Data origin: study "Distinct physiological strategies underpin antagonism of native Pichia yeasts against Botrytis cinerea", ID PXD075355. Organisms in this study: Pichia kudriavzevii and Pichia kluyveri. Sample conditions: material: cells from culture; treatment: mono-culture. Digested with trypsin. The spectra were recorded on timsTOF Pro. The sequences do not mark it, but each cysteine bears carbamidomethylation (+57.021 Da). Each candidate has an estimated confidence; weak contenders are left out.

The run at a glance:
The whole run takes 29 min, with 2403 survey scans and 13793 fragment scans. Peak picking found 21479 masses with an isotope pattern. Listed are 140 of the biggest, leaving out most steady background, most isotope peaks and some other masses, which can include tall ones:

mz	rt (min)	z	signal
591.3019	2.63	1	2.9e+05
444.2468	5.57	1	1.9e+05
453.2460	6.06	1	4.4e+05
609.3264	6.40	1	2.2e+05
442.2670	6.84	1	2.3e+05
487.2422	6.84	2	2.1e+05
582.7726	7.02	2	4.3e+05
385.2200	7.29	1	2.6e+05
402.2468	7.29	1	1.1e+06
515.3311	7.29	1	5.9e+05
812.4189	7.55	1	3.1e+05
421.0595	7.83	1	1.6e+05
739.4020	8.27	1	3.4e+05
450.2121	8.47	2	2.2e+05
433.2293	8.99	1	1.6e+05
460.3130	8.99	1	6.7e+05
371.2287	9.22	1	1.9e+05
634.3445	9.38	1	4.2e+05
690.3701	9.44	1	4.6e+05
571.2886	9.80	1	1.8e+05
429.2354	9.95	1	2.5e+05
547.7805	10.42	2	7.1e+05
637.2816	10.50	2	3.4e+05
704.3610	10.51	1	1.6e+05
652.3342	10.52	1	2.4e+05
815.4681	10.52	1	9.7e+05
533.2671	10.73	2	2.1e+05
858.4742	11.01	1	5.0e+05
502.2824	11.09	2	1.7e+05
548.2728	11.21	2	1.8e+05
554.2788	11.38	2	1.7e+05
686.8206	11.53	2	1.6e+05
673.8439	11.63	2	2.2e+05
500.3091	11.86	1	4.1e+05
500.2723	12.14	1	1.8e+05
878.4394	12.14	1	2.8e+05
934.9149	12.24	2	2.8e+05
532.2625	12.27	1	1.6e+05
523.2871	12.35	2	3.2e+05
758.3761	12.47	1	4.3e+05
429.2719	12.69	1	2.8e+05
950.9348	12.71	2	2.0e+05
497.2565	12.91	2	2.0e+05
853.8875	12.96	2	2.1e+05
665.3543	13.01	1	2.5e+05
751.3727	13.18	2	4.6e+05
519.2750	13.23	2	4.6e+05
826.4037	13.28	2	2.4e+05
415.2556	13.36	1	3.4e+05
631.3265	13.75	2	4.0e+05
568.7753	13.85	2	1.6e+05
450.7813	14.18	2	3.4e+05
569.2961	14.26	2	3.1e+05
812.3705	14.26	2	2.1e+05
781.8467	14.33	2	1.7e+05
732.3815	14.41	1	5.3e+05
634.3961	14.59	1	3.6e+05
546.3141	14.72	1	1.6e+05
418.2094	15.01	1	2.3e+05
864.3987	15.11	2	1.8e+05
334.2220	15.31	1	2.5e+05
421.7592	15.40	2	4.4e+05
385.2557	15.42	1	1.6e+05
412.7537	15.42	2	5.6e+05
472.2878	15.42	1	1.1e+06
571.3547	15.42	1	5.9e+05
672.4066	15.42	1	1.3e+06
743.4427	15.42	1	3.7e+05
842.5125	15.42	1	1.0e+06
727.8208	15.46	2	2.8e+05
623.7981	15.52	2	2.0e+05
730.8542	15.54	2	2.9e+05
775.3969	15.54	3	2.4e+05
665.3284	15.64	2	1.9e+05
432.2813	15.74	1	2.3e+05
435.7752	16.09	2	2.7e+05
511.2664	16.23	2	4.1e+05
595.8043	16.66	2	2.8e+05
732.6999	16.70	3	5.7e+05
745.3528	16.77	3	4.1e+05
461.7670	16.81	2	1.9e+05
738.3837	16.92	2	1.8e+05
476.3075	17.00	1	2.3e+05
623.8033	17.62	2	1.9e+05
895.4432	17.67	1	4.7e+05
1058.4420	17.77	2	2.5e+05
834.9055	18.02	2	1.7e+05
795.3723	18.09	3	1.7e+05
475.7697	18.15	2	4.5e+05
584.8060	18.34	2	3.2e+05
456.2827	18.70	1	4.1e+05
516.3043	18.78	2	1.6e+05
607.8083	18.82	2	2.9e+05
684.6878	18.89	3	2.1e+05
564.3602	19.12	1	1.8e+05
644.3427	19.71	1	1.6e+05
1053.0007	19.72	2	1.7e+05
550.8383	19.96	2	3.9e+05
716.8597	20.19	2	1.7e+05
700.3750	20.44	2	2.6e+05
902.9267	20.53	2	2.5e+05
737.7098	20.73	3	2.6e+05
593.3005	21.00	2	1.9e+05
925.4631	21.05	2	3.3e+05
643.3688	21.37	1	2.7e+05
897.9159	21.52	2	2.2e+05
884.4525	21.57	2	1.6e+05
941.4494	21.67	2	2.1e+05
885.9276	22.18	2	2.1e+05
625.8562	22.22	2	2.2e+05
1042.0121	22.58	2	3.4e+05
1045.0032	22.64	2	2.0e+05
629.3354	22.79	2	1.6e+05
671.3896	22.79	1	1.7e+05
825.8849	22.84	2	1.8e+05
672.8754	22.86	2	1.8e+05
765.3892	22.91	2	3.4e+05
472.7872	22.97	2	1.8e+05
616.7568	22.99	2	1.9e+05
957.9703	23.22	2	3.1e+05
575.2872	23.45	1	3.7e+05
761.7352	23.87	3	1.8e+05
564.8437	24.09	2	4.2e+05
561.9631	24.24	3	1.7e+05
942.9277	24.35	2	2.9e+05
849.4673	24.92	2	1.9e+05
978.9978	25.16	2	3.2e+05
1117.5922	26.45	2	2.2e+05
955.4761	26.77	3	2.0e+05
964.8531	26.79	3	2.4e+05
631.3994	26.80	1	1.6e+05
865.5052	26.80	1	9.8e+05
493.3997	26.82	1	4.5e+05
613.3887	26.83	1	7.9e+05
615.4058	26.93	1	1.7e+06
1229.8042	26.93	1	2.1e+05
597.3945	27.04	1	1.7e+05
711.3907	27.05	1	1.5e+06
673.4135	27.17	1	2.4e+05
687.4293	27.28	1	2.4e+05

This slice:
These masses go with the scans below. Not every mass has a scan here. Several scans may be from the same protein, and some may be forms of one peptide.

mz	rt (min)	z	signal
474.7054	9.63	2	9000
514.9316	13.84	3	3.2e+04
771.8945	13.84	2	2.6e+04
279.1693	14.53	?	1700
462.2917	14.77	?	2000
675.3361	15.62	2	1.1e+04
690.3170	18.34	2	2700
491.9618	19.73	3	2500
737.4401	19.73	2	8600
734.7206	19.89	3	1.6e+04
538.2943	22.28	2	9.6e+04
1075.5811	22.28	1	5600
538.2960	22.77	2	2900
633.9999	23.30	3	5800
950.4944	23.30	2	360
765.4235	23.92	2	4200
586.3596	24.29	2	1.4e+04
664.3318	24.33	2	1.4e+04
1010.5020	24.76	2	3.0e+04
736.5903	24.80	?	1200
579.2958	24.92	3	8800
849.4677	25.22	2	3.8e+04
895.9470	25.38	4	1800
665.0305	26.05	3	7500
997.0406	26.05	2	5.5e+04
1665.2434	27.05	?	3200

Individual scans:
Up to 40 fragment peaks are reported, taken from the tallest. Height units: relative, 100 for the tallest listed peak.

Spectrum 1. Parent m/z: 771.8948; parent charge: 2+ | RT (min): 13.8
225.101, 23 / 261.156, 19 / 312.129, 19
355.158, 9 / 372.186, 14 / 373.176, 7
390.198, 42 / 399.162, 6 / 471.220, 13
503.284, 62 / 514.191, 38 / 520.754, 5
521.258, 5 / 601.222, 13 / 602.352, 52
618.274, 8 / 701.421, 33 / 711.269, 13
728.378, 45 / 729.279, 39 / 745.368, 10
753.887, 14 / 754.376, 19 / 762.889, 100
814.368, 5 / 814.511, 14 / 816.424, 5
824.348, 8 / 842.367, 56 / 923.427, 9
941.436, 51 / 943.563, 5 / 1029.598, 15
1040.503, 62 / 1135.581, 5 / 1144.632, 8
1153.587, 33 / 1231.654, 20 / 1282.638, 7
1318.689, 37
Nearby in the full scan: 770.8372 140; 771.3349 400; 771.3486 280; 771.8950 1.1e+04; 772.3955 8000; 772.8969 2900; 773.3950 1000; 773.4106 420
Possible identities:
1. SHSSDSQIVVIENK: high, 99%
Fragment assignments: b2 (225.101) | y2 (261.156) | b3 (312.129) | y3-H2O (372.186) | y3-NH3 (373.176) | y3 (390.198) | b4 (399.162) | b9 2+ (471.220) | y4 (503.284) | b5 (514.191) | b10 2+ (520.754) | b10 2+ iso1 (521.258) | b6 (601.222) | y5 (602.352) | y6 (701.421) | b7-H2O (711.269) | y13 2+ (728.378) | b7 (729.279) | parent-H2O 2+ (762.889) | a8 (814.368) | y7 (814.511) | b8-H2O (824.348) | b8 (842.367) | b9-H2O (923.427) | b9 (941.436) | y9 (1029.598) | b10 (1040.503) | b11-H2O (1135.581) | y10 (1144.632) | b11 (1153.587) | y11 (1231.654) | b12 (1282.638) | y12 (1318.689)

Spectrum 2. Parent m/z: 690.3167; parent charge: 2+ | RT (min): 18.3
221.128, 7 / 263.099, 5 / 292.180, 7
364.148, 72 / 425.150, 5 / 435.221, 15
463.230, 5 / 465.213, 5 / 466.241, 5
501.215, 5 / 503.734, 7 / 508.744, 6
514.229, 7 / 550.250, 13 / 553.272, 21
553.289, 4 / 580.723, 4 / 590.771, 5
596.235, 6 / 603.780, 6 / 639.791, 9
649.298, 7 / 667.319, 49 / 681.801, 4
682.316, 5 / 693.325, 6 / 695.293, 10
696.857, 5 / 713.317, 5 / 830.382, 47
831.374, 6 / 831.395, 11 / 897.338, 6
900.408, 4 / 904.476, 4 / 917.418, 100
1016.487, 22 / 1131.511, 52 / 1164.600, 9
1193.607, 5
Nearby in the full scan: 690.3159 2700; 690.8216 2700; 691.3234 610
Possible identities:
1. TFDVSYNSSFGR: high, 99%
Fragment assignments: a2 (221.128) | b3 (364.148) | y4 (466.241) | y9 2+ (508.744) | b5 (550.250) | y5 (553.272) | y11 2+ (639.791) | y6-H2O (649.298) | y6 (667.319) | parent-NH3 2+ (681.801) | b6-H2O (695.293) | b6 (713.317) | y7 (830.382) | y8 (917.418) | y9 (1016.487) | y10 (1131.511)

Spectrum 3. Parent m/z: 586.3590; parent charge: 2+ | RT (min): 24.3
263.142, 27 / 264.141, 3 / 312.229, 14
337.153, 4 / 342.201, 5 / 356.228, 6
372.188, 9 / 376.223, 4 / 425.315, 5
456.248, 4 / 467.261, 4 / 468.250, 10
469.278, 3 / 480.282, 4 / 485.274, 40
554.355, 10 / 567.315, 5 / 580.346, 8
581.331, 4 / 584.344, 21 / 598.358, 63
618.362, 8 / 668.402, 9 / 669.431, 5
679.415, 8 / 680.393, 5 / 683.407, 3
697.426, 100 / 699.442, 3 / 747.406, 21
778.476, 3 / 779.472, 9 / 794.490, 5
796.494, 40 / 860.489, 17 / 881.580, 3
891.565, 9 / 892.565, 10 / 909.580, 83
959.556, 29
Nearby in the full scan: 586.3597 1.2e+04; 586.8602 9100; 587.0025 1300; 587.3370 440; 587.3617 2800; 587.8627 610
Possible identities:
1. IVVIENKIPF: high, 99%
Fragment assignments: y2 (263.142) | b3 (312.229) | int. VIE (342.201) | int. NKI (356.228) | int. ENK (372.188) | y3 (376.223) | b4 (425.315) | int. VIEN (456.248) | y8 2+ (480.282) | int. IENK (485.274) | b5 (554.355) | y5 (618.362) | b6 (668.402) | y6 (747.406) | b7-H2O (778.476) | b7-NH3 (779.472) | b7 (796.494) | y7 (860.489) | a8 (881.580) | b8-H2O (891.565) | b8-H2O iso1 (892.565) | b8 (909.580) | y8 (959.556)

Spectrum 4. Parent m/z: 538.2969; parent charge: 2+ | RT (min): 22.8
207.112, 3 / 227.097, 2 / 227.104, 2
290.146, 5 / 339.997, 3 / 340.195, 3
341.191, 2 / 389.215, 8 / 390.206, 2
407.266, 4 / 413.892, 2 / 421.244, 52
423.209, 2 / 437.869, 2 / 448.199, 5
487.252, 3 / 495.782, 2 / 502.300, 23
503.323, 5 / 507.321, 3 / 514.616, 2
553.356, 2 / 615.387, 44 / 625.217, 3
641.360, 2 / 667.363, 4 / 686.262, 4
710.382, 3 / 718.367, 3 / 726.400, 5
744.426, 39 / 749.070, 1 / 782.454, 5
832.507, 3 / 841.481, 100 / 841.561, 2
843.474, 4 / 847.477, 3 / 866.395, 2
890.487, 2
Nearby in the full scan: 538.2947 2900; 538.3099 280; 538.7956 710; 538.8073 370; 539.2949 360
Possible identities:
1. SFPEILVDR: high, 99%
Fragment assignments: a2 (207.112) | int. PE (227.104) | y2 (290.146) | y3 (389.215) | y7 2+ (421.244) | y4 (502.300) | y5 (615.387) | y6 (744.426) | y7 (841.481)

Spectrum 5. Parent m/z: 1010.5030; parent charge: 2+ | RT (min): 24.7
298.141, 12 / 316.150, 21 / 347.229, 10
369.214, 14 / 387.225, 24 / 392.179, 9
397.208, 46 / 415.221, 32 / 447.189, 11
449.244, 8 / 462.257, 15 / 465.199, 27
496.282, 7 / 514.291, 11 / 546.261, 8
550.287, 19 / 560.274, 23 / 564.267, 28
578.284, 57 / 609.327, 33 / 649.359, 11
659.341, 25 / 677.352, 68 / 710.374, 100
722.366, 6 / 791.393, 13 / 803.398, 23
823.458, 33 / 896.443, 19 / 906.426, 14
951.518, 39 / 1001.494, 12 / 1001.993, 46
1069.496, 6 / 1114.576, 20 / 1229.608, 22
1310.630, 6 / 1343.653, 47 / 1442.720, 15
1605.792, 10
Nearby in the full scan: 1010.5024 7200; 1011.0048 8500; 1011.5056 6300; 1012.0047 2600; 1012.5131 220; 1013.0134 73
Possible identities:
1. IDSVYVNDYQITFDSLK: high, 98%
Fragment assignments: b3-H2O (298.141) | b3 (316.150) | y3 (347.229) | a4 (387.225) | b4-H2O (397.208) | b4 (415.221) | int. SVYV (449.244) | y4 (462.257) | int. DSVY (465.199) | a5 (550.287) | b5-H2O (560.274) | b5 (578.284) | y5 (609.327) | a6 (649.359) | b6-H2O (659.341) | b6 (677.352) | y6 (710.374) | b7 (791.393) | y13 2+ (803.398) | y7 (823.458) | y15 2+ (896.443) | b8 (906.426) | y8 (951.518) | parent-H2O 2+ (1001.494) | parent-NH3 2+ (1001.993) | b9 (1069.496) | y9 (1114.576) | y10 (1229.608) | b11 (1310.630) | y11 (1343.653) | y12 (1442.720) | y13 (1605.792)

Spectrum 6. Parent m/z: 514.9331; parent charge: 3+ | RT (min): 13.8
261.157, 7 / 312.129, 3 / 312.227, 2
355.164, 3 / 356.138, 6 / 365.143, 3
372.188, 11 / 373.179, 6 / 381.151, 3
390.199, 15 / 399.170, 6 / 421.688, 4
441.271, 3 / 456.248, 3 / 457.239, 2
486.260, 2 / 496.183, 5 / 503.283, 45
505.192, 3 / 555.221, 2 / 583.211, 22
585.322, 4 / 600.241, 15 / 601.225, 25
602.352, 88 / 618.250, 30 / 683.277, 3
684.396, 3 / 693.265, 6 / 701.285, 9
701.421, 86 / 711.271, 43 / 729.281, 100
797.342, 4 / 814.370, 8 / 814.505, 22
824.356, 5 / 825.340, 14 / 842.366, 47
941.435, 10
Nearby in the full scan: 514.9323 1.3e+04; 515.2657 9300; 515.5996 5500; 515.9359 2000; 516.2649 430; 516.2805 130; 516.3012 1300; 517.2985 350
The same neutral mass as scan 1, in a different charge state and at about the same time. Shared peaks include scan 1's b8, b9, y2, y3, y4, y5, y6 and y7.
Possible identities:
1. SHSSDSQIVVIENK: high, 99%
Fragment assignments: y2 (261.157) | b3 (312.129) | int. IVV (312.227) | b7-H2O 2+ (356.138) | b7 2+ (365.143) | y3-H2O (372.188) | b4-H2O (381.151) | y3 (390.199) | b8 2+ (421.688) | int. VVIE (441.271) | int. VIEN (456.248) | y4-NH3 (486.260) | b5-H2O (496.183) | y4 (503.283) | b6-H2O (583.211) | y5-NH3 (585.322) | b6 (601.225) | y5 (602.352) | y6-NH3 (684.396) | a7 (701.285) | y6 (701.421) | b7-H2O (711.271) | b7 (729.281) | a8 (814.370) | y7 (814.505) | b8-H2O (824.356) | b8-NH3 (825.340) | b8 (842.366) | b9 (941.435)

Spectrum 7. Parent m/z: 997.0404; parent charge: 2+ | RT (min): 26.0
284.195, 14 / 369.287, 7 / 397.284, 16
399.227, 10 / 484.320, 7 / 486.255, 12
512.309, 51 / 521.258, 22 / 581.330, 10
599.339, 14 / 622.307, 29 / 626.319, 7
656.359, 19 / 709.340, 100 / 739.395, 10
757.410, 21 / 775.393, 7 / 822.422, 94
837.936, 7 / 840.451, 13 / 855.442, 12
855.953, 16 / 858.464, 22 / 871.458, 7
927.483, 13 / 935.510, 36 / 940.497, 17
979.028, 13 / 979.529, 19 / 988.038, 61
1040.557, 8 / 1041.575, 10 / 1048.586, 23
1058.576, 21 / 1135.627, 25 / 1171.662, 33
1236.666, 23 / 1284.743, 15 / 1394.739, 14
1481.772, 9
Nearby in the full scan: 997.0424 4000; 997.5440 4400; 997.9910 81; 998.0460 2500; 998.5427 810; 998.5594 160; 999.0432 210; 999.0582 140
Possible identities:
1. IGLLDSGTTSLILSTSDATK: high, 99%
Fragment assignments: b3 (284.195) | a4 (369.287) | b4 (397.284) | int. GLLD (399.227) | b5 (512.309) | y5 (521.258) | b6-H2O (581.330) | b6 (599.339) | y6 (622.307) | b7 (656.359) | y7 (709.340) | b8-H2O (739.395) | b8 (757.410) | y8 (822.422) | b9-H2O (840.451) | y17 2+ (855.442) | b9 (858.464) | b10-H2O (927.483) | y9 (935.510) | y19 2+ (940.497) | parent-H2O 2+ (988.038) | b11-H2O (1040.557) | y10 (1048.586) | b11 (1058.576) | y11 (1135.627) | b12 (1171.662) | y12 (1236.666) | b13 (1284.743) | y14 (1394.739) | y15 (1481.772)

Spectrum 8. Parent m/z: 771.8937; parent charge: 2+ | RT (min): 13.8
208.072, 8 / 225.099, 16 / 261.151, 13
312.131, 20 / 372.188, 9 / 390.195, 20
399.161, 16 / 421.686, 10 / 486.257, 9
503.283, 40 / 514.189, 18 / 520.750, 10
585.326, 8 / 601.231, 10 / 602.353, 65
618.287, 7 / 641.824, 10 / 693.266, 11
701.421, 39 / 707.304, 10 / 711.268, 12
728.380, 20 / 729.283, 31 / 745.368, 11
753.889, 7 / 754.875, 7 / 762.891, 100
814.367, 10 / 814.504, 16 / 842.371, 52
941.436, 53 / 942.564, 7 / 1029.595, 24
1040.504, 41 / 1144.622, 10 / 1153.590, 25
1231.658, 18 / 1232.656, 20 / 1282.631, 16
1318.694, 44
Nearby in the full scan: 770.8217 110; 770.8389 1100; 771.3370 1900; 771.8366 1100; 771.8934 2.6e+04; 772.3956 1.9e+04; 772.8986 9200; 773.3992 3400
Same precursor as scan 1 and at about the same time. The peaks in common include that scan's y5, y6, y7, y9, y10, y11, y12 and y13 2+.
Possible identities:
1. SHSSDSQIVVIENK: high, 99%
Fragment assignments: b2 (225.099) | b3 (312.131) | y3-H2O (372.188) | y3 (390.195) | b4 (399.161) | b8 2+ (421.686) | y4-NH3 (486.257) | y4 (503.283) | b5 (514.189) | b10 2+ (520.750) | y5-NH3 (585.326) | b6 (601.231) | y5 (602.353) | b12 2+ (641.824) | y6 (701.421) | b7-H2O (711.268) | y13 2+ (728.380) | b7 (729.283) | parent-H2O 2+ (762.891) | a8 (814.367) | y7 (814.504) | b8 (842.371) | b9 (941.436) | y8 (942.564) | y9 (1029.595) | b10 (1040.504) | y10 (1144.622) | b11 (1153.590) | y11 (1231.658) | y11 iso1 (1232.656) | b12 (1282.631) | y12 (1318.694)

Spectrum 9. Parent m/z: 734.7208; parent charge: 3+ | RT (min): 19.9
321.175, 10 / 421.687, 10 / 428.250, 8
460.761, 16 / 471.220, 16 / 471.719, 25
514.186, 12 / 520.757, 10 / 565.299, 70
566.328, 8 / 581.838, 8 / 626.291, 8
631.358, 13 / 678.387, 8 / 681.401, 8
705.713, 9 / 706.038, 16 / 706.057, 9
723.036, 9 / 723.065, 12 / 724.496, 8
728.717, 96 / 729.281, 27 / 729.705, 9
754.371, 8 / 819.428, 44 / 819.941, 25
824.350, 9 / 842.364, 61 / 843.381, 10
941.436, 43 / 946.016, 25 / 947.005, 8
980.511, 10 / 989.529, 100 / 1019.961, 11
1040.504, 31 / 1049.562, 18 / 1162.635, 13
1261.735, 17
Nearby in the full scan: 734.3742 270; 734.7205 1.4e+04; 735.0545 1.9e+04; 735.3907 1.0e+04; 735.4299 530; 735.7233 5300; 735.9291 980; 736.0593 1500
Relative to scan 6, this peptide measures about 659.36 Da heavier. Recurring here: that scan's b7, b8, b8 2+ and b9. Moved by the same mass: that scan's y3 to 1049.562 (y9 here), y4 to 1162.635 (y10 here), y5 to 1261.735 (y11 here).
Possible identities:
1. SHSSDSQIVVIENKIPFSSK: high, 99%
Fragment assignments: y3 (321.175) | b8 2+ (421.687) | int. SQIV (428.250) | y8 2+ (460.761) | b9 2+ (471.220) | b5 (514.186) | b10 2+ (520.757) | y5 (565.299) | y10 2+ (581.838) | y11 2+ (631.358) | y6 (678.387) | y19 3+ (705.713) | parent-H2O 3+ (728.717) | b7 (729.281) | b14-NH3 2+ (754.371) | b15 2+ (819.428) | b8-H2O (824.350) | b8 (842.364) | b9 (941.436) | y17 2+ (946.016) | y18-H2O 2+ (980.511) | y18 2+ (989.529) | b10 (1040.504) | y9 (1049.562) | y10 (1162.635) | y11 (1261.735)

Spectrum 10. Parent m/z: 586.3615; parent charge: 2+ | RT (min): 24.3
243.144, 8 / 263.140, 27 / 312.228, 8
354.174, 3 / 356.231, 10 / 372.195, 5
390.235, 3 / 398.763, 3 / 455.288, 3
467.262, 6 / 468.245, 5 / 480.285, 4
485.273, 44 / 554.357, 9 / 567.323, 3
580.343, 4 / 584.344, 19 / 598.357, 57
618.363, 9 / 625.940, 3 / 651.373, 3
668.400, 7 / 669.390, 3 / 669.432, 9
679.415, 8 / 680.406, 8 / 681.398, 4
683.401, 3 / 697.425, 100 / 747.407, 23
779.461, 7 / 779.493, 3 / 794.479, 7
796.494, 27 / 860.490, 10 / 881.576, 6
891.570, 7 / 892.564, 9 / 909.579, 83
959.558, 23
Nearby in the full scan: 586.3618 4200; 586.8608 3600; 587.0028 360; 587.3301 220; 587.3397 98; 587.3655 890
Same precursor as scan 3 and at about the same time. Recurring here: scan 3's b7, b8, y2, y5, y6, y7, y8 and y8 2+.
Possible identities:
1. IVVIENKIPF: high, 99%
Fragment assignments: int. NK (243.144) | y2 (263.140) | b3 (312.228) | int. NKI (356.231) | b7-NH3 2+ (390.235) | y8 2+ (480.285) | int. IENK (485.273) | b5 (554.357) | y5 (618.363) | b6-NH3 (651.373) | b6 (668.400) | y6 (747.407) | b7-NH3 (779.461) | b7 (796.494) | y7 (860.490) | b8-H2O (891.570) | b8 (909.579) | y8 (959.558)

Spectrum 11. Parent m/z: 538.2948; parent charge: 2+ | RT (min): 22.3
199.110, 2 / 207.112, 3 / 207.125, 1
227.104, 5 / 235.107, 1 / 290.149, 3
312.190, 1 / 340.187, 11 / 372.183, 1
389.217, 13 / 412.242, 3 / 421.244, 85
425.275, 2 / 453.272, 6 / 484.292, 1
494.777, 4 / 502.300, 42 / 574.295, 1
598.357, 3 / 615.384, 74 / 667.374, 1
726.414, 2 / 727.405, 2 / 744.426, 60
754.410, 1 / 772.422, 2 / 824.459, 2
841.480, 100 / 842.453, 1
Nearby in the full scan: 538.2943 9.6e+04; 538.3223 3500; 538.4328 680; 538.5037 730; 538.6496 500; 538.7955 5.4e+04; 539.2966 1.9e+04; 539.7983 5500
The same precursor as scan 4 and at about the same time. Shared peaks include scan 4's y2, y3, y4, y5, y6, y7 and y7 2+.
Possible identities:
1. SFPEILVDR: high, 99%
Fragment assignments: int. PE-CO (199.110) | a2 (207.112) | int. PE (227.104) | b2 (235.107) | y2 (290.149) | int. PEI (340.187) | y3-NH3 (372.183) | y3 (389.217) | y7-H2O 2+ (412.242) | y7 2+ (421.244) | int. PEIL (453.272) | y4-H2O (484.292) | y8 2+ (494.777) | y4 (502.300) | b5 (574.295) | y5-NH3 (598.357) | y5 (615.384) | y6-H2O (726.414) | y6-NH3 (727.405) | y6 (744.426) | y7-NH3 (824.459) | y7 (841.480)

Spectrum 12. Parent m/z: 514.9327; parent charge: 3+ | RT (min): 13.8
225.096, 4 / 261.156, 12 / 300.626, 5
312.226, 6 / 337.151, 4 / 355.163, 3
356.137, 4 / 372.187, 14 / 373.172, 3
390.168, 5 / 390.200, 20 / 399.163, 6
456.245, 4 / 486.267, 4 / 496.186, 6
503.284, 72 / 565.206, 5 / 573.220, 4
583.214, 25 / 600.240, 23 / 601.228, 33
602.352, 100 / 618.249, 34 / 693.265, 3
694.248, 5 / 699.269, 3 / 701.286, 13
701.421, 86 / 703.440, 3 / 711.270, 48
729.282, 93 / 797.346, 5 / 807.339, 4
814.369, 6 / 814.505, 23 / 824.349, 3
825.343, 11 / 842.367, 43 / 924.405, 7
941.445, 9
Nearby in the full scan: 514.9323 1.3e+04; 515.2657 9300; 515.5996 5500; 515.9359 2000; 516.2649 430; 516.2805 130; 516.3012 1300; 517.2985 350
Same precursor as scan 6 and at about the same time. The peaks in common include that scan's b7, b8, y2, y3, y4, y5, y6 and y7.
Possible identities:
1. SHSSDSQIVVIENK: high, 99%
Fragment assignments: b2 (225.096) | y2 (261.156) | b7-H2O 2+ (356.137) | y3-H2O (372.187) | y3-NH3 (373.172) | y3 (390.200) | b4 (399.163) | int. VIEN (456.245) | b5-H2O (496.186) | y4 (503.284) | b6-H2O (583.214) | b6 (601.228) | y5 (602.352) | a7 (701.286) | y6 (701.421) | b7-H2O (711.270) | b7 (729.282) | a8 (814.369) | y7 (814.505) | b8-H2O (824.349) | b8-NH3 (825.343) | b8 (842.367) | b9-NH3 (924.405)

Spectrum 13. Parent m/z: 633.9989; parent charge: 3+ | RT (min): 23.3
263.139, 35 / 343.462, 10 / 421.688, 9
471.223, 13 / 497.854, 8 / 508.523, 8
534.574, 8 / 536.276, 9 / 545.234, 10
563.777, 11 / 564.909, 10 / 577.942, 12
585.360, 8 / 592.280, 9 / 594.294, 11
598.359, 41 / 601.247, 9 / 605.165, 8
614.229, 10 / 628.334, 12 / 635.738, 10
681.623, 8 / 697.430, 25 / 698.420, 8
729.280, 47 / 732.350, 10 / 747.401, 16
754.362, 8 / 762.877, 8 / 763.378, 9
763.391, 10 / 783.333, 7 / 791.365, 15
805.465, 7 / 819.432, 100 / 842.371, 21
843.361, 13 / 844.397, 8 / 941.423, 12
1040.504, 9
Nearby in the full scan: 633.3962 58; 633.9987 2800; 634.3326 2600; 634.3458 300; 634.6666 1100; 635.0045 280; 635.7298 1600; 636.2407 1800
Relative to scan 9, the neutral mass is about 302.17 Da lighter. Shared peaks include that scan's b7, b8, b8 2+, b9, b9 2+, b10 and b15 2+. Shifted by that mass: scan 9's y5 to 263.139 (y2 here), y9 to 747.401 (y6 here).
Possible identities:
1. SHSSDSQIVVIENKIPF: fairly high, 90%
Fragment assignments: y2 (263.139) | b8 2+ (421.688) | b9 2+ (471.223) | parent-NH3 3+ (628.334) | b7 (729.280) | y6 (747.401) | b14-NH3 2+ (754.362) | b14 2+ (762.877) | b14 2+ iso1 (763.378) | b15 2+ (819.432) | b8 (842.371) | b9 (941.423) | b10 (1040.504)

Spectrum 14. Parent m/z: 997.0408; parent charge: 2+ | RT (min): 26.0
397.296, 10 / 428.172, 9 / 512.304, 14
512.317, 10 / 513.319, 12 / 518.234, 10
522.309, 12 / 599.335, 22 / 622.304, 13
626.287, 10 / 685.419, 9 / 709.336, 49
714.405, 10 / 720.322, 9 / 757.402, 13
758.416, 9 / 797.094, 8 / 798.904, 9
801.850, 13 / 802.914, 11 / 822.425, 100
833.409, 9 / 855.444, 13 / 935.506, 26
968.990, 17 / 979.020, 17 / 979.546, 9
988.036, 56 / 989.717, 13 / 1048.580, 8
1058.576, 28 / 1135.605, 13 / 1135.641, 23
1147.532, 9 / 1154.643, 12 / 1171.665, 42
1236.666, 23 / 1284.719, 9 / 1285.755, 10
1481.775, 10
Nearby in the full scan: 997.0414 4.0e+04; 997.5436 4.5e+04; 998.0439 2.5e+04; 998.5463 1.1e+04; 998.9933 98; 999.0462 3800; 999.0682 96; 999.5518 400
The same precursor as scan 7 and at about the same time. The peaks in common include that scan's y7, y8, y9, y10, y11, y12, y15 and y17 2+.
Possible identities:
1. IGLLDSGTTSLILSTSDATK: high, 99%
Fragment assignments: b5 (512.304) | b6 (599.335) | y6 (622.304) | y7 (709.336) | b8 (757.402) | y16 2+ (798.904) | y8 (822.425) | y17 2+ (855.444) | y9 (935.506) | parent-H2O 2+ (988.036) | y10 (1048.580) | b11 (1058.576) | y11 (1135.605) | b12 (1171.665) | y12 (1236.666) | b13 (1284.719) | y15 (1481.775)

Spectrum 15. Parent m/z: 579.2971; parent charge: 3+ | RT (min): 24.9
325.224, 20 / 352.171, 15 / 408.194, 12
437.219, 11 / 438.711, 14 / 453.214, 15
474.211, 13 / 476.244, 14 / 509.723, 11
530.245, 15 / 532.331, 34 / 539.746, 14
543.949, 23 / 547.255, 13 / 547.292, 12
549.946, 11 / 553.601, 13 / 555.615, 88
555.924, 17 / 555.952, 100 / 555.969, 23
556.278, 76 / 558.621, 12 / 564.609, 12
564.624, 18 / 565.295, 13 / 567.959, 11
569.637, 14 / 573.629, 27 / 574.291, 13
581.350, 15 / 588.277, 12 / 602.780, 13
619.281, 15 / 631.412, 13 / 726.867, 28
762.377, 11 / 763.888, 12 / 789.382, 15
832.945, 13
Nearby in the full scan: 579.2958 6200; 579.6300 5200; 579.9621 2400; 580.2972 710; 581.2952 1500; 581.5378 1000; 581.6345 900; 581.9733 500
Possible identities:
1. APAILDPTSNSVLFPR + a calcium ion in place of two protons (+37.947 Da) (site open): very low, 35%
Fragment assignments: y4 (532.331) | y15 3+ (555.615) | y15 3+ iso1 (555.952) | parent-NH3 3+ (573.629) | b6 (619.281)

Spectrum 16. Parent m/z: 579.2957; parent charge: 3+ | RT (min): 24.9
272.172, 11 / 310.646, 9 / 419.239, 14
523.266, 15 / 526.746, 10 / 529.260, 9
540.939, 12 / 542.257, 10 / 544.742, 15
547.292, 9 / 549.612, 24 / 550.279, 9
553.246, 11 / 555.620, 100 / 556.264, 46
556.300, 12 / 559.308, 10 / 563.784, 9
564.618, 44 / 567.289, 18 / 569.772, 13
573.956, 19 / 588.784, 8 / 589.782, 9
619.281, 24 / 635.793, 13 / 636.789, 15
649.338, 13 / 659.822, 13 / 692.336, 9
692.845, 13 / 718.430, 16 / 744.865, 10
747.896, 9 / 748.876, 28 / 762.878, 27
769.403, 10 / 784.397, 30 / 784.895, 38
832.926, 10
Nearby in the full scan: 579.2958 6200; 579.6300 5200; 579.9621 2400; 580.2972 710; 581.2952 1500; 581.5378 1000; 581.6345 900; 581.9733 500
Possible identities:
1. APAILDPTSNSVLFPR plus a calcium ion in place of two protons (+37.947 Da), site not determined: fairly high, 90%
Fragment assignments: y2 (272.172) | y3 (419.239) | y14 3+ (523.266) | y15 3+ (555.620) | y10 2+ (559.308) | b6 (619.281) | y11 2+ (635.793) | y12 2+ (692.336) | y6 (718.430) | y13 2+ (748.876) | y14 2+ (784.397) | y14 2+ iso1 (784.895) | y15 2+ (832.926)

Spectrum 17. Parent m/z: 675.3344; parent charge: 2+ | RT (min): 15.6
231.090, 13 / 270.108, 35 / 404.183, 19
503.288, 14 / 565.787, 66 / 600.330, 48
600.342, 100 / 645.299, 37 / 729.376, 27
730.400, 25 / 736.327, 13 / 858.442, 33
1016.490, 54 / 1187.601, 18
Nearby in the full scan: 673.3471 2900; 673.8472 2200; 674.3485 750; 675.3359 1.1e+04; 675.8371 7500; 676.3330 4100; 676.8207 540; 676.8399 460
Possible identities:
1. YGISAEEPDIQK: fairly high, 90%
Fragment assignments: y4 (503.288) | y5 (600.330) | y6 (729.376) | y9 (1016.490)

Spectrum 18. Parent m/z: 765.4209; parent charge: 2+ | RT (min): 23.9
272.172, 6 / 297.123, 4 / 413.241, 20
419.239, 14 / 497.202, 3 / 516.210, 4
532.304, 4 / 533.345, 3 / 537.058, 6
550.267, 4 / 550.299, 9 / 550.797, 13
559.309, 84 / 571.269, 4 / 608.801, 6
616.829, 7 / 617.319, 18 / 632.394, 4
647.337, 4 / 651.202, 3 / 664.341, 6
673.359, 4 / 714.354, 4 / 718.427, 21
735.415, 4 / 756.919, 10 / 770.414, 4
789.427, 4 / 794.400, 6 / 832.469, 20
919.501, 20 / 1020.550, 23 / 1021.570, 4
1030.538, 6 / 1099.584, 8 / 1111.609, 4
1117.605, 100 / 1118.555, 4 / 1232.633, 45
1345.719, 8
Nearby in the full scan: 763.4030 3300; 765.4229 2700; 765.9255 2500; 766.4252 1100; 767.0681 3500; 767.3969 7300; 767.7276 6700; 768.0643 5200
Against scan 16, the neutral mass is about 206.04 Da lighter. Recurring here: scan 16's y2, y3, y6 and y10 2+. Moved by the same mass: that scan's b6 to 413.241 (b4 here).
Possible identities:
1. AILDPTSNSVLFPR: high, 99%
Fragment assignments: y2 (272.172) | b4 (413.241) | y3 (419.239) | y10-H2O 2+ (550.299) | y10-NH3 2+ (550.797) | y10 2+ (559.309) | y11 2+ (616.829) | y12 2+ (673.359) | y6 (718.427) | parent-NH3 2+ (756.919) | b8-H2O (794.400) | y7 (832.469) | y8 (919.501) | y9 (1020.550) | y10-H2O (1099.584) | b11 (1111.609) | y10 (1117.605) | y11 (1232.633) | y12 (1345.719)

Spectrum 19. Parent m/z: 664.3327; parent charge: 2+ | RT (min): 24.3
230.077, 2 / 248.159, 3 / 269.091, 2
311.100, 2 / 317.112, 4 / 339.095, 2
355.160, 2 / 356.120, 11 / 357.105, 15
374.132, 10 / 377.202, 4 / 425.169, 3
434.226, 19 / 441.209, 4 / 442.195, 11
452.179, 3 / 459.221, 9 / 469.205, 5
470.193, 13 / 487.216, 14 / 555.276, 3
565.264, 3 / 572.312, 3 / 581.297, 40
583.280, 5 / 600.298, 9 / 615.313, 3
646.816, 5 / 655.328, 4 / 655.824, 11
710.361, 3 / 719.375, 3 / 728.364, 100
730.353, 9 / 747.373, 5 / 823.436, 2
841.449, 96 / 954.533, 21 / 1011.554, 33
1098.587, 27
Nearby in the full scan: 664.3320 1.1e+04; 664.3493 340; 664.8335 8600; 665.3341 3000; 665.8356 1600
Possible identities:
1. DNSGLLFFGETK: high, 99%
Fragment assignments: b2 (230.077) | y2 (248.159) | b3 (317.112) | b4-H2O (356.120) | b4-NH3 (357.105) | b4 (374.132) | y3 (377.202) | y4 (434.226) | a5 (459.221) | b5-H2O (469.205) | b5-NH3 (470.193) | b5 (487.216) | y5 (581.297) | b6-NH3 (583.280) | b6 (600.298) | parent-H2O 2+ (655.328) | parent-NH3 2+ (655.824) | a7 (719.375) | y6 (728.364) | b7 (747.373) | y7-H2O (823.436) | y7 (841.449) | y8 (954.533) | y9 (1011.554) | y10 (1098.587)

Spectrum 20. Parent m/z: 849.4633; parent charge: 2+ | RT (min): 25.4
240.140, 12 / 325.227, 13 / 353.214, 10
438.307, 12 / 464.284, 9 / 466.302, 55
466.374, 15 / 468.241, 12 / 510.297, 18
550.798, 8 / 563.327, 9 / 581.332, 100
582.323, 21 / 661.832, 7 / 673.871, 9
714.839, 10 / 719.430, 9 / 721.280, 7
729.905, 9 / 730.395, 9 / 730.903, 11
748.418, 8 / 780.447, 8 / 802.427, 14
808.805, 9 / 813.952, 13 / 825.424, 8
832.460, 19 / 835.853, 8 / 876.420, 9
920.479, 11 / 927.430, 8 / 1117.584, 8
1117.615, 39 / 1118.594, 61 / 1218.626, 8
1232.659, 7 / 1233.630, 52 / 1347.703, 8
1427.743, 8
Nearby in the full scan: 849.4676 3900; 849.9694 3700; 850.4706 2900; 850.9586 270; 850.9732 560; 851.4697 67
Relative to scan 16, the neutral mass is about 37.95 Da lighter. Shifted by that mass, divided by the ion's charge: scan 16's b6 to 581.332, y13 2+ to 729.905, y15 2+ to 813.952.
Possible identities:
1. APAILDPTSNSVLFPR: fairly high, 90%
Fragment assignments: b3 (240.140) | a4 (325.227) | b4 (353.214) | a5 (438.307) | b5 (466.302) | int. PAILD (510.297) | y10-NH3 2+ (550.798) | b6-H2O (563.327) | b6 (581.332) | y13 2+ (729.905) | y15 2+ (813.952) | y7 (832.460) | y10 (1117.615)

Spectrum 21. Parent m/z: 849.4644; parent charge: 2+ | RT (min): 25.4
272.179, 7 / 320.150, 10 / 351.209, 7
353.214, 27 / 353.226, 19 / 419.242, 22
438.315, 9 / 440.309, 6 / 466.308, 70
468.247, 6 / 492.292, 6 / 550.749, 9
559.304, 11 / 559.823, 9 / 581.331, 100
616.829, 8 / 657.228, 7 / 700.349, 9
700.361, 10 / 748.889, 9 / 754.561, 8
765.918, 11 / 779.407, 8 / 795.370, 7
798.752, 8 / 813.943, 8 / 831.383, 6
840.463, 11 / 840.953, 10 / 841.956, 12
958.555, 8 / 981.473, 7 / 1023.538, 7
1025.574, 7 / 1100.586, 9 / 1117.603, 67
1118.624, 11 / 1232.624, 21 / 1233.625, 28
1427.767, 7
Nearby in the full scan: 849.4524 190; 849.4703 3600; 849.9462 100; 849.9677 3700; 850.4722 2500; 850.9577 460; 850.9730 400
The same precursor as scan 20 and at about the same time. Recurring here: scan 20's b4, b5, b6, y10 and y15 2+.
Possible identities:
1. APAILDPTSNSVLFPR: fairly high, 90%
Fragment assignments: b4 (353.214) | y3 (419.242) | b5 (466.308) | y10 2+ (559.304) | b6 (581.331) | y11 2+ (616.829) | y15 2+ (813.943) | parent-H2O 2+ (840.463) | parent-NH3 2+ (840.953) | y10-NH3 (1100.586) | y10 (1117.603) | y11 (1232.624) | y11 iso1 (1233.625)

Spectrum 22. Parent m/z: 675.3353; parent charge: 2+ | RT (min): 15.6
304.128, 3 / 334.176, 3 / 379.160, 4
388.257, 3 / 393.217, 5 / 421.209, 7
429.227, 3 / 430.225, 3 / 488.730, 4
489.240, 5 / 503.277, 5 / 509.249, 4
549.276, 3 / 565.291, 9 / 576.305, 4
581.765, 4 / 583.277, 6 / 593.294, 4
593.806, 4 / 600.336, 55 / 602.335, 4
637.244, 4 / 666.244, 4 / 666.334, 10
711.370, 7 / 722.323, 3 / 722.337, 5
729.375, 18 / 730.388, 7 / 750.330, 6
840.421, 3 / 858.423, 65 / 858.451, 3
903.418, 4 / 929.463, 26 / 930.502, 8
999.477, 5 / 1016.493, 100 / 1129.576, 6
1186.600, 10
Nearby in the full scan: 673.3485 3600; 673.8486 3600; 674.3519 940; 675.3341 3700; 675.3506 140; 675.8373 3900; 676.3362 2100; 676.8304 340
Same precursor as scan 17 and at about the same time. The peaks in common include scan 17's y4, y5, y6 and y9.
Possible identities:
1. YGISAEEPDIQK: high, 99%
Fragment assignments: b3 (334.176) | y3 (388.257) | a4 (393.217) | b4 (421.209) | y4 (503.277) | y10 2+ (565.291) | y11 2+ (593.806) | y5 (600.336) | parent-H2O 2+ (666.334) | y6-H2O (711.370) | a7 (722.337) | y6 (729.375) | b7 (750.330) | y7-H2O (840.421) | y7 (858.423) | y8 (929.463) | y9-NH3 (999.477) | y9 (1016.493) | y10 (1129.576) | y11 (1186.600)

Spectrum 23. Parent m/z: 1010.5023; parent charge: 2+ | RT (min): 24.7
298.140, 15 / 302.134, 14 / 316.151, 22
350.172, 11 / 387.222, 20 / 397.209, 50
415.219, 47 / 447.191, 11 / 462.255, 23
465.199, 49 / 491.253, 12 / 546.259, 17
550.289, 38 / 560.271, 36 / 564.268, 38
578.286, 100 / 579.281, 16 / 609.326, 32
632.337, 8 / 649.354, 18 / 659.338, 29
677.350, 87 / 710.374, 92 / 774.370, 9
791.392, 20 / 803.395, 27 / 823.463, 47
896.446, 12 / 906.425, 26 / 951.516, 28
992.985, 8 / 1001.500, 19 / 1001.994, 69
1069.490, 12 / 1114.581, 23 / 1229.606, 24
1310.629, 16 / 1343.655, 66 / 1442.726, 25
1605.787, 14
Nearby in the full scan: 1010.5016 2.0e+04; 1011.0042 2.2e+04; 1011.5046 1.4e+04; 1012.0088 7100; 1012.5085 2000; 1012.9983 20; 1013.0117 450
The same precursor as scan 5 and at about the same time. Shared peaks include scan 5's y8, y9, y10, y11, y12, y13, y13 2+ and y15 2+.
Possible identities:
1. IDSVYVNDYQITFDSLK: high, 98%
Fragment assignments: b3-H2O (298.140) | int. DSV (302.134) | b3 (316.151) | int. SVY (350.172) | a4 (387.222) | b4-H2O (397.209) | b4 (415.219) | y4 (462.255) | int. DSVY (465.199) | a5 (550.289) | b5-H2O (560.271) | b5 (578.286) | y5 (609.326) | a6 (649.354) | b6-H2O (659.338) | b6 (677.350) | y6 (710.374) | b7-NH3 (774.370) | b7 (791.392) | y13 2+ (803.395) | y7 (823.463) | y15 2+ (896.446) | b8 (906.425) | y8 (951.516) | parent-H2O 2+ (1001.500) | parent-NH3 2+ (1001.994) | b9 (1069.490) | y9 (1114.581) | y10 (1229.606) | b11 (1310.629) | y11 (1343.655) | y12 (1442.726) | y13 (1605.787)

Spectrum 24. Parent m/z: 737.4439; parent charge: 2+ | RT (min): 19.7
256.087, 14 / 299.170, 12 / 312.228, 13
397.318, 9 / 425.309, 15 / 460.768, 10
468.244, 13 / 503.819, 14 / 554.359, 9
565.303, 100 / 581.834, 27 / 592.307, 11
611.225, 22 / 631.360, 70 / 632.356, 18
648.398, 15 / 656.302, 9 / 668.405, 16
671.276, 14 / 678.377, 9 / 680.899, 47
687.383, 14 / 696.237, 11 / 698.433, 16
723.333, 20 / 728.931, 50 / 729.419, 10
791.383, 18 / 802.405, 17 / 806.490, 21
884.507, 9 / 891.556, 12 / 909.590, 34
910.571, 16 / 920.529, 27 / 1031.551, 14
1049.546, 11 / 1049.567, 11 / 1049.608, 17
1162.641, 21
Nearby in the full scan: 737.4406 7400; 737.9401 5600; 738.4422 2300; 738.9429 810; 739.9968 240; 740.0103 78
Relative to scan 10, the neutral mass is about 302.16 Da heavier. Shared peaks include that scan's b3, b5, b6 and b8. Moved by the same mass, divided by the ion's charge: scan 10's y2 to 565.303 (y5 here), y5 to 920.529 (y8 here), y6 to 1049.567 (y9 here), y7 to 1162.641 (y10 here), y8 2+ to 631.360 (y11 2+ here).
Possible identities:
1. IVVIENKIPFSSK: high, 99%
Fragment assignments: b3 (312.228) | a4 (397.318) | b4 (425.309) | y8 2+ (460.768) | y4 (468.244) | b9 2+ (503.819) | b5 (554.359) | y5 (565.303) | y10 2+ (581.834) | y11 2+ (631.360) | b6 (668.405) | y6 (678.377) | y12 2+ (680.899) | parent-NH3 2+ (728.931) | y7 (806.490) | b8-H2O (891.556) | b8 (909.590) | y8 (920.529) | y9-H2O (1031.551) | y9 (1049.567) | y10 (1162.641)

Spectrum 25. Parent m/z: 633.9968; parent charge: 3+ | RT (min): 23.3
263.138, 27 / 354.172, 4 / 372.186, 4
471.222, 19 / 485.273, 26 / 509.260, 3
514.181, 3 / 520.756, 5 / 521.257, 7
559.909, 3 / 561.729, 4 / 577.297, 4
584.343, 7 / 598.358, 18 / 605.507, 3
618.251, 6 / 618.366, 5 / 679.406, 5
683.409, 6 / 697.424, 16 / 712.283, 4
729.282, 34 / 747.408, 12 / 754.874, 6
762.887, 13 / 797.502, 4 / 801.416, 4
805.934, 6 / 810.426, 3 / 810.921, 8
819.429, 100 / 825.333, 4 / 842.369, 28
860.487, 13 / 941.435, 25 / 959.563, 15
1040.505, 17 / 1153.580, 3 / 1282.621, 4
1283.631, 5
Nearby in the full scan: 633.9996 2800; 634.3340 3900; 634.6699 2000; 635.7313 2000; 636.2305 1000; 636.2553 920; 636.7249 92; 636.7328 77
Same precursor as scan 13 and at about the same time. Recurring here: that scan's b8, b9, b9 2+, b10, b14 2+, b15 2+, y2 and y6.
Possible identities:
1. SHSSDSQIVVIENKIPF: high, 99%
Fragment assignments: y2 (263.138) | int. ENK (372.186) | b9 2+ (471.222) | int. IENK (485.273) | b10 2+ (520.756) | b11 2+ (577.297) | y5 (618.366) | b7 (729.282) | y6 (747.408) | b14 2+ (762.887) | b15-H2O 2+ (810.426) | b15-NH3 2+ (810.921) | b15 2+ (819.429) | b8-NH3 (825.333) | b8 (842.369) | y7 (860.487) | b9 (941.435) | y8 (959.563) | b10 (1040.505) | b11 (1153.580) | b12 (1282.621) | b12 iso1 (1283.631)

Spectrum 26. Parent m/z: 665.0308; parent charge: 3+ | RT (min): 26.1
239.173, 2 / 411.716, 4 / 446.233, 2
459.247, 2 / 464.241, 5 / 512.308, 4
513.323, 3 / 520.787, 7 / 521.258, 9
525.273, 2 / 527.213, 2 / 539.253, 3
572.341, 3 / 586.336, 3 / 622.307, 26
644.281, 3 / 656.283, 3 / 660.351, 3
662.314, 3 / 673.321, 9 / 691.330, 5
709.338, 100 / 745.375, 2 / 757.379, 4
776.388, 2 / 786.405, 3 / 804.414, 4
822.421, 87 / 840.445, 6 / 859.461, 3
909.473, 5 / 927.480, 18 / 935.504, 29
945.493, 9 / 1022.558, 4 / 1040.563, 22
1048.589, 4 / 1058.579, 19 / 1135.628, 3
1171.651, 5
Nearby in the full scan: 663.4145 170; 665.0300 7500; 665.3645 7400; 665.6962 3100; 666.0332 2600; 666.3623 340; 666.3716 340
The same neutral mass as scan 14, in a different charge state and at about the same time. Shared peaks include that scan's b11, b12, y6, y7, y8, y9, y10 and y11.
Possible identities:
1. IGLLDSGTTSLILSTSDATK: fairly high, 90%
Fragment assignments: y8 2+ (411.716) | y9-H2O 2+ (459.247) | b5 (512.308) | y5 (521.258) | y6 (622.307) | y13-H2O 2+ (660.351) | y7-H2O (691.330) | y7 (709.338) | y8-H2O (804.414) | y8 (822.421) | b9-H2O (840.445) | b10-H2O (927.480) | y9 (935.504) | b10 (945.493) | b11-H2O (1040.563) | y10 (1048.589) | b11 (1058.579) | y11 (1135.628) | b12 (1171.651)

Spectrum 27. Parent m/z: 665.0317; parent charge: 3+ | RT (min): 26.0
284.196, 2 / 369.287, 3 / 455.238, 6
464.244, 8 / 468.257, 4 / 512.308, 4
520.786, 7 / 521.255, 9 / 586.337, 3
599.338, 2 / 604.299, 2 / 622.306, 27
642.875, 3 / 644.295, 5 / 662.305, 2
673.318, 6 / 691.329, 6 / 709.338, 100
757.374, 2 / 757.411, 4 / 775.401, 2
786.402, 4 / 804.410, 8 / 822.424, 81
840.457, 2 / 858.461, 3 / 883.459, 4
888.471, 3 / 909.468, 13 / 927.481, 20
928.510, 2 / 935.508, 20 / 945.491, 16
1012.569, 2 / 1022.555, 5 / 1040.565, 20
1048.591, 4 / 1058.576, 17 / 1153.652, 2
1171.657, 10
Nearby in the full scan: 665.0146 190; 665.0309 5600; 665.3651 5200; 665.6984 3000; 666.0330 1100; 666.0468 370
Same precursor as scan 26 and at about the same time. Shared peaks include scan 26's b11, b12, y5, y6, y7, y8, y9 and y10.
Possible identities:
1. IGLLDSGTTSLILSTSDATK: high, 99%
Fragment assignments: b3 (284.196) | y9 2+ (468.257) | b5 (512.308) | y5 (521.255) | b6 (599.338) | y6-H2O (604.299) | y6 (622.306) | y7-H2O (691.329) | y7 (709.338) | b8 (757.411) | y8-H2O (804.410) | y8 (822.424) | b9 (858.461) | b10-H2O (927.481) | y9 (935.508) | b10 (945.491) | b11-H2O (1040.565) | y10 (1048.591) | b11 (1058.576) | b12-H2O (1153.652) | b12 (1171.657)

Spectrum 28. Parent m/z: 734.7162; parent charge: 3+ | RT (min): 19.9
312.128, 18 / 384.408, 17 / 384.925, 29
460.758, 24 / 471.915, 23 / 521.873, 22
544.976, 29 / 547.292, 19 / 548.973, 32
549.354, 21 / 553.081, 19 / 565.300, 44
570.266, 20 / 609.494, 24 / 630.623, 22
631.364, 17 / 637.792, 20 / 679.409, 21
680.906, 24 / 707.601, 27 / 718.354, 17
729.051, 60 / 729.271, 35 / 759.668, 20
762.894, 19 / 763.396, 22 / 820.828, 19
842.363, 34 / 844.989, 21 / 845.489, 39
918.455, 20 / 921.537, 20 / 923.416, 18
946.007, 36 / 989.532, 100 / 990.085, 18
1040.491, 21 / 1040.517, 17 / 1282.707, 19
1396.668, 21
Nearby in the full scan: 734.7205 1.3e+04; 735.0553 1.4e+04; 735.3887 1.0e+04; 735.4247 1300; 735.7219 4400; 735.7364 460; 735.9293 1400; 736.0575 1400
Same precursor as scan 9 and at about the same time. Recurring here: scan 9's b7, b8, b10, y5, y8 2+, y11 2+, y17 2+ and y18 2+.
Possible identities:
1. SHSSDSQIVVIENKIPFSSK: high, 99%
Fragment assignments: b3 (312.128) | y8 2+ (460.758) | y5-H2O (547.292) | y5 (565.300) | y11 2+ (631.364) | y12 2+ (680.906) | parent-NH3 3+ (729.051) | b7 (729.271) | b14 2+ (762.894) | b14 2+ iso1 (763.396) | b8 (842.363) | y15 2+ (844.989) | y15 2+ iso1 (845.489) | b9-H2O (923.416) | y17 2+ (946.007) | y18 2+ (989.532) | b10 (1040.491) | b13 (1396.668)

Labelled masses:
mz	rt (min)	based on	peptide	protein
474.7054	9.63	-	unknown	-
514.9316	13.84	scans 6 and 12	SHSSDSQIVVIENK	Peptidase A1 domain-containing protein (A0A099NWK3)
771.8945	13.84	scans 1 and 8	SHSSDSQIVVIENK	Peptidase A1 domain-containing protein (A0A099NWK3)
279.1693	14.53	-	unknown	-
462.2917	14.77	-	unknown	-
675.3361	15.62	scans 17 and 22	YGISAEEPDIQK	Zinc-regulated transporter 1 (A0A1V2LFM2)
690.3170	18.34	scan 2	TFDVSYNSSFGR	Peptidase A1 domain-containing protein (A0A099NWK3)
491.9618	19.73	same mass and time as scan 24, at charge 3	IVVIENKIPFSSK	Peptidase A1 domain-containing protein (A0A099NWK3)
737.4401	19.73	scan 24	IVVIENKIPFSSK	Peptidase A1 domain-containing protein (A0A099NWK3)
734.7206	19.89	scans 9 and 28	SHSSDSQIVVIENKIPFSSK	Peptidase A1 domain-containing protein (A0A099NWK3)
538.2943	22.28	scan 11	SFPEILVDR	Peptidase A1 domain-containing protein (A0A099NWK3)
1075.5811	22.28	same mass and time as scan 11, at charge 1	SFPEILVDR	Peptidase A1 domain-containing protein (A0A099NWK3)
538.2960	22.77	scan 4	SFPEILVDR	Peptidase A1 domain-containing protein (A0A099NWK3)
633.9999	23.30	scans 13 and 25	SHSSDSQIVVIENKIPF	Peptidase A1 domain-containing protein (A0A099NWK3)
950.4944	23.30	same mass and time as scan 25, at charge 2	SHSSDSQIVVIENKIPF	Peptidase A1 domain-containing protein (A0A099NWK3)
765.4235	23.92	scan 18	AILDPTSNSVLFPR	Peptidase A1 domain-containing protein (A0A099NWK3)
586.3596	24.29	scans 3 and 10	IVVIENKIPF	Peptidase A1 domain-containing protein (A0A099NWK3)
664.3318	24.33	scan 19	DNSGLLFFGETK	Peptidase A1 domain-containing protein (A0A099P6D6)
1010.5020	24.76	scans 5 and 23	IDSVYVNDYQITFDSLK	Peptidase A1 domain-containing protein (A0A099P6D6)
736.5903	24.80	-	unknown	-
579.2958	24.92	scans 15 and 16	APAILDPTSNSVLFPR with a calcium ion in place of two protons (+37.947 Da) (unlocalised)	Peptidase A1 domain-containing protein (A0A099NWK3)
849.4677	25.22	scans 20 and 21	APAILDPTSNSVLFPR	Peptidase A1 domain-containing protein (A0A099NWK3)
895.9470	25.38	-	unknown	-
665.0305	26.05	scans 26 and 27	IGLLDSGTTSLILSTSDATK	Peptidase A1 domain-containing protein (A0A099P6D6)
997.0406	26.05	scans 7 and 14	IGLLDSGTTSLILSTSDATK	Peptidase A1 domain-containing protein (A0A099P6D6)
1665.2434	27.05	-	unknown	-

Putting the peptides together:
- Scans 1, 2, 3, 4, 6, 8, 9, 10, 11, 12, 13, 16, 18, 20, 21, 24, 25 and 28: 9 peptides of Peptidase A1 domain-containing protein (CAS74_003017, A0A099NWK3). These scans cover residues 537-545, 615-630, 643-654 and 780-799 of its 820 residues. Scan 15 may belong here too.
- Scans 5, 7, 14, 19, 23, 26 and 27: 3 peptides of Peptidase A1 domain-containing protein (CAS74_000194, A0A099P6D6). These scans cover residues 233-244, 269-285 and 296-315 of its 476 residues.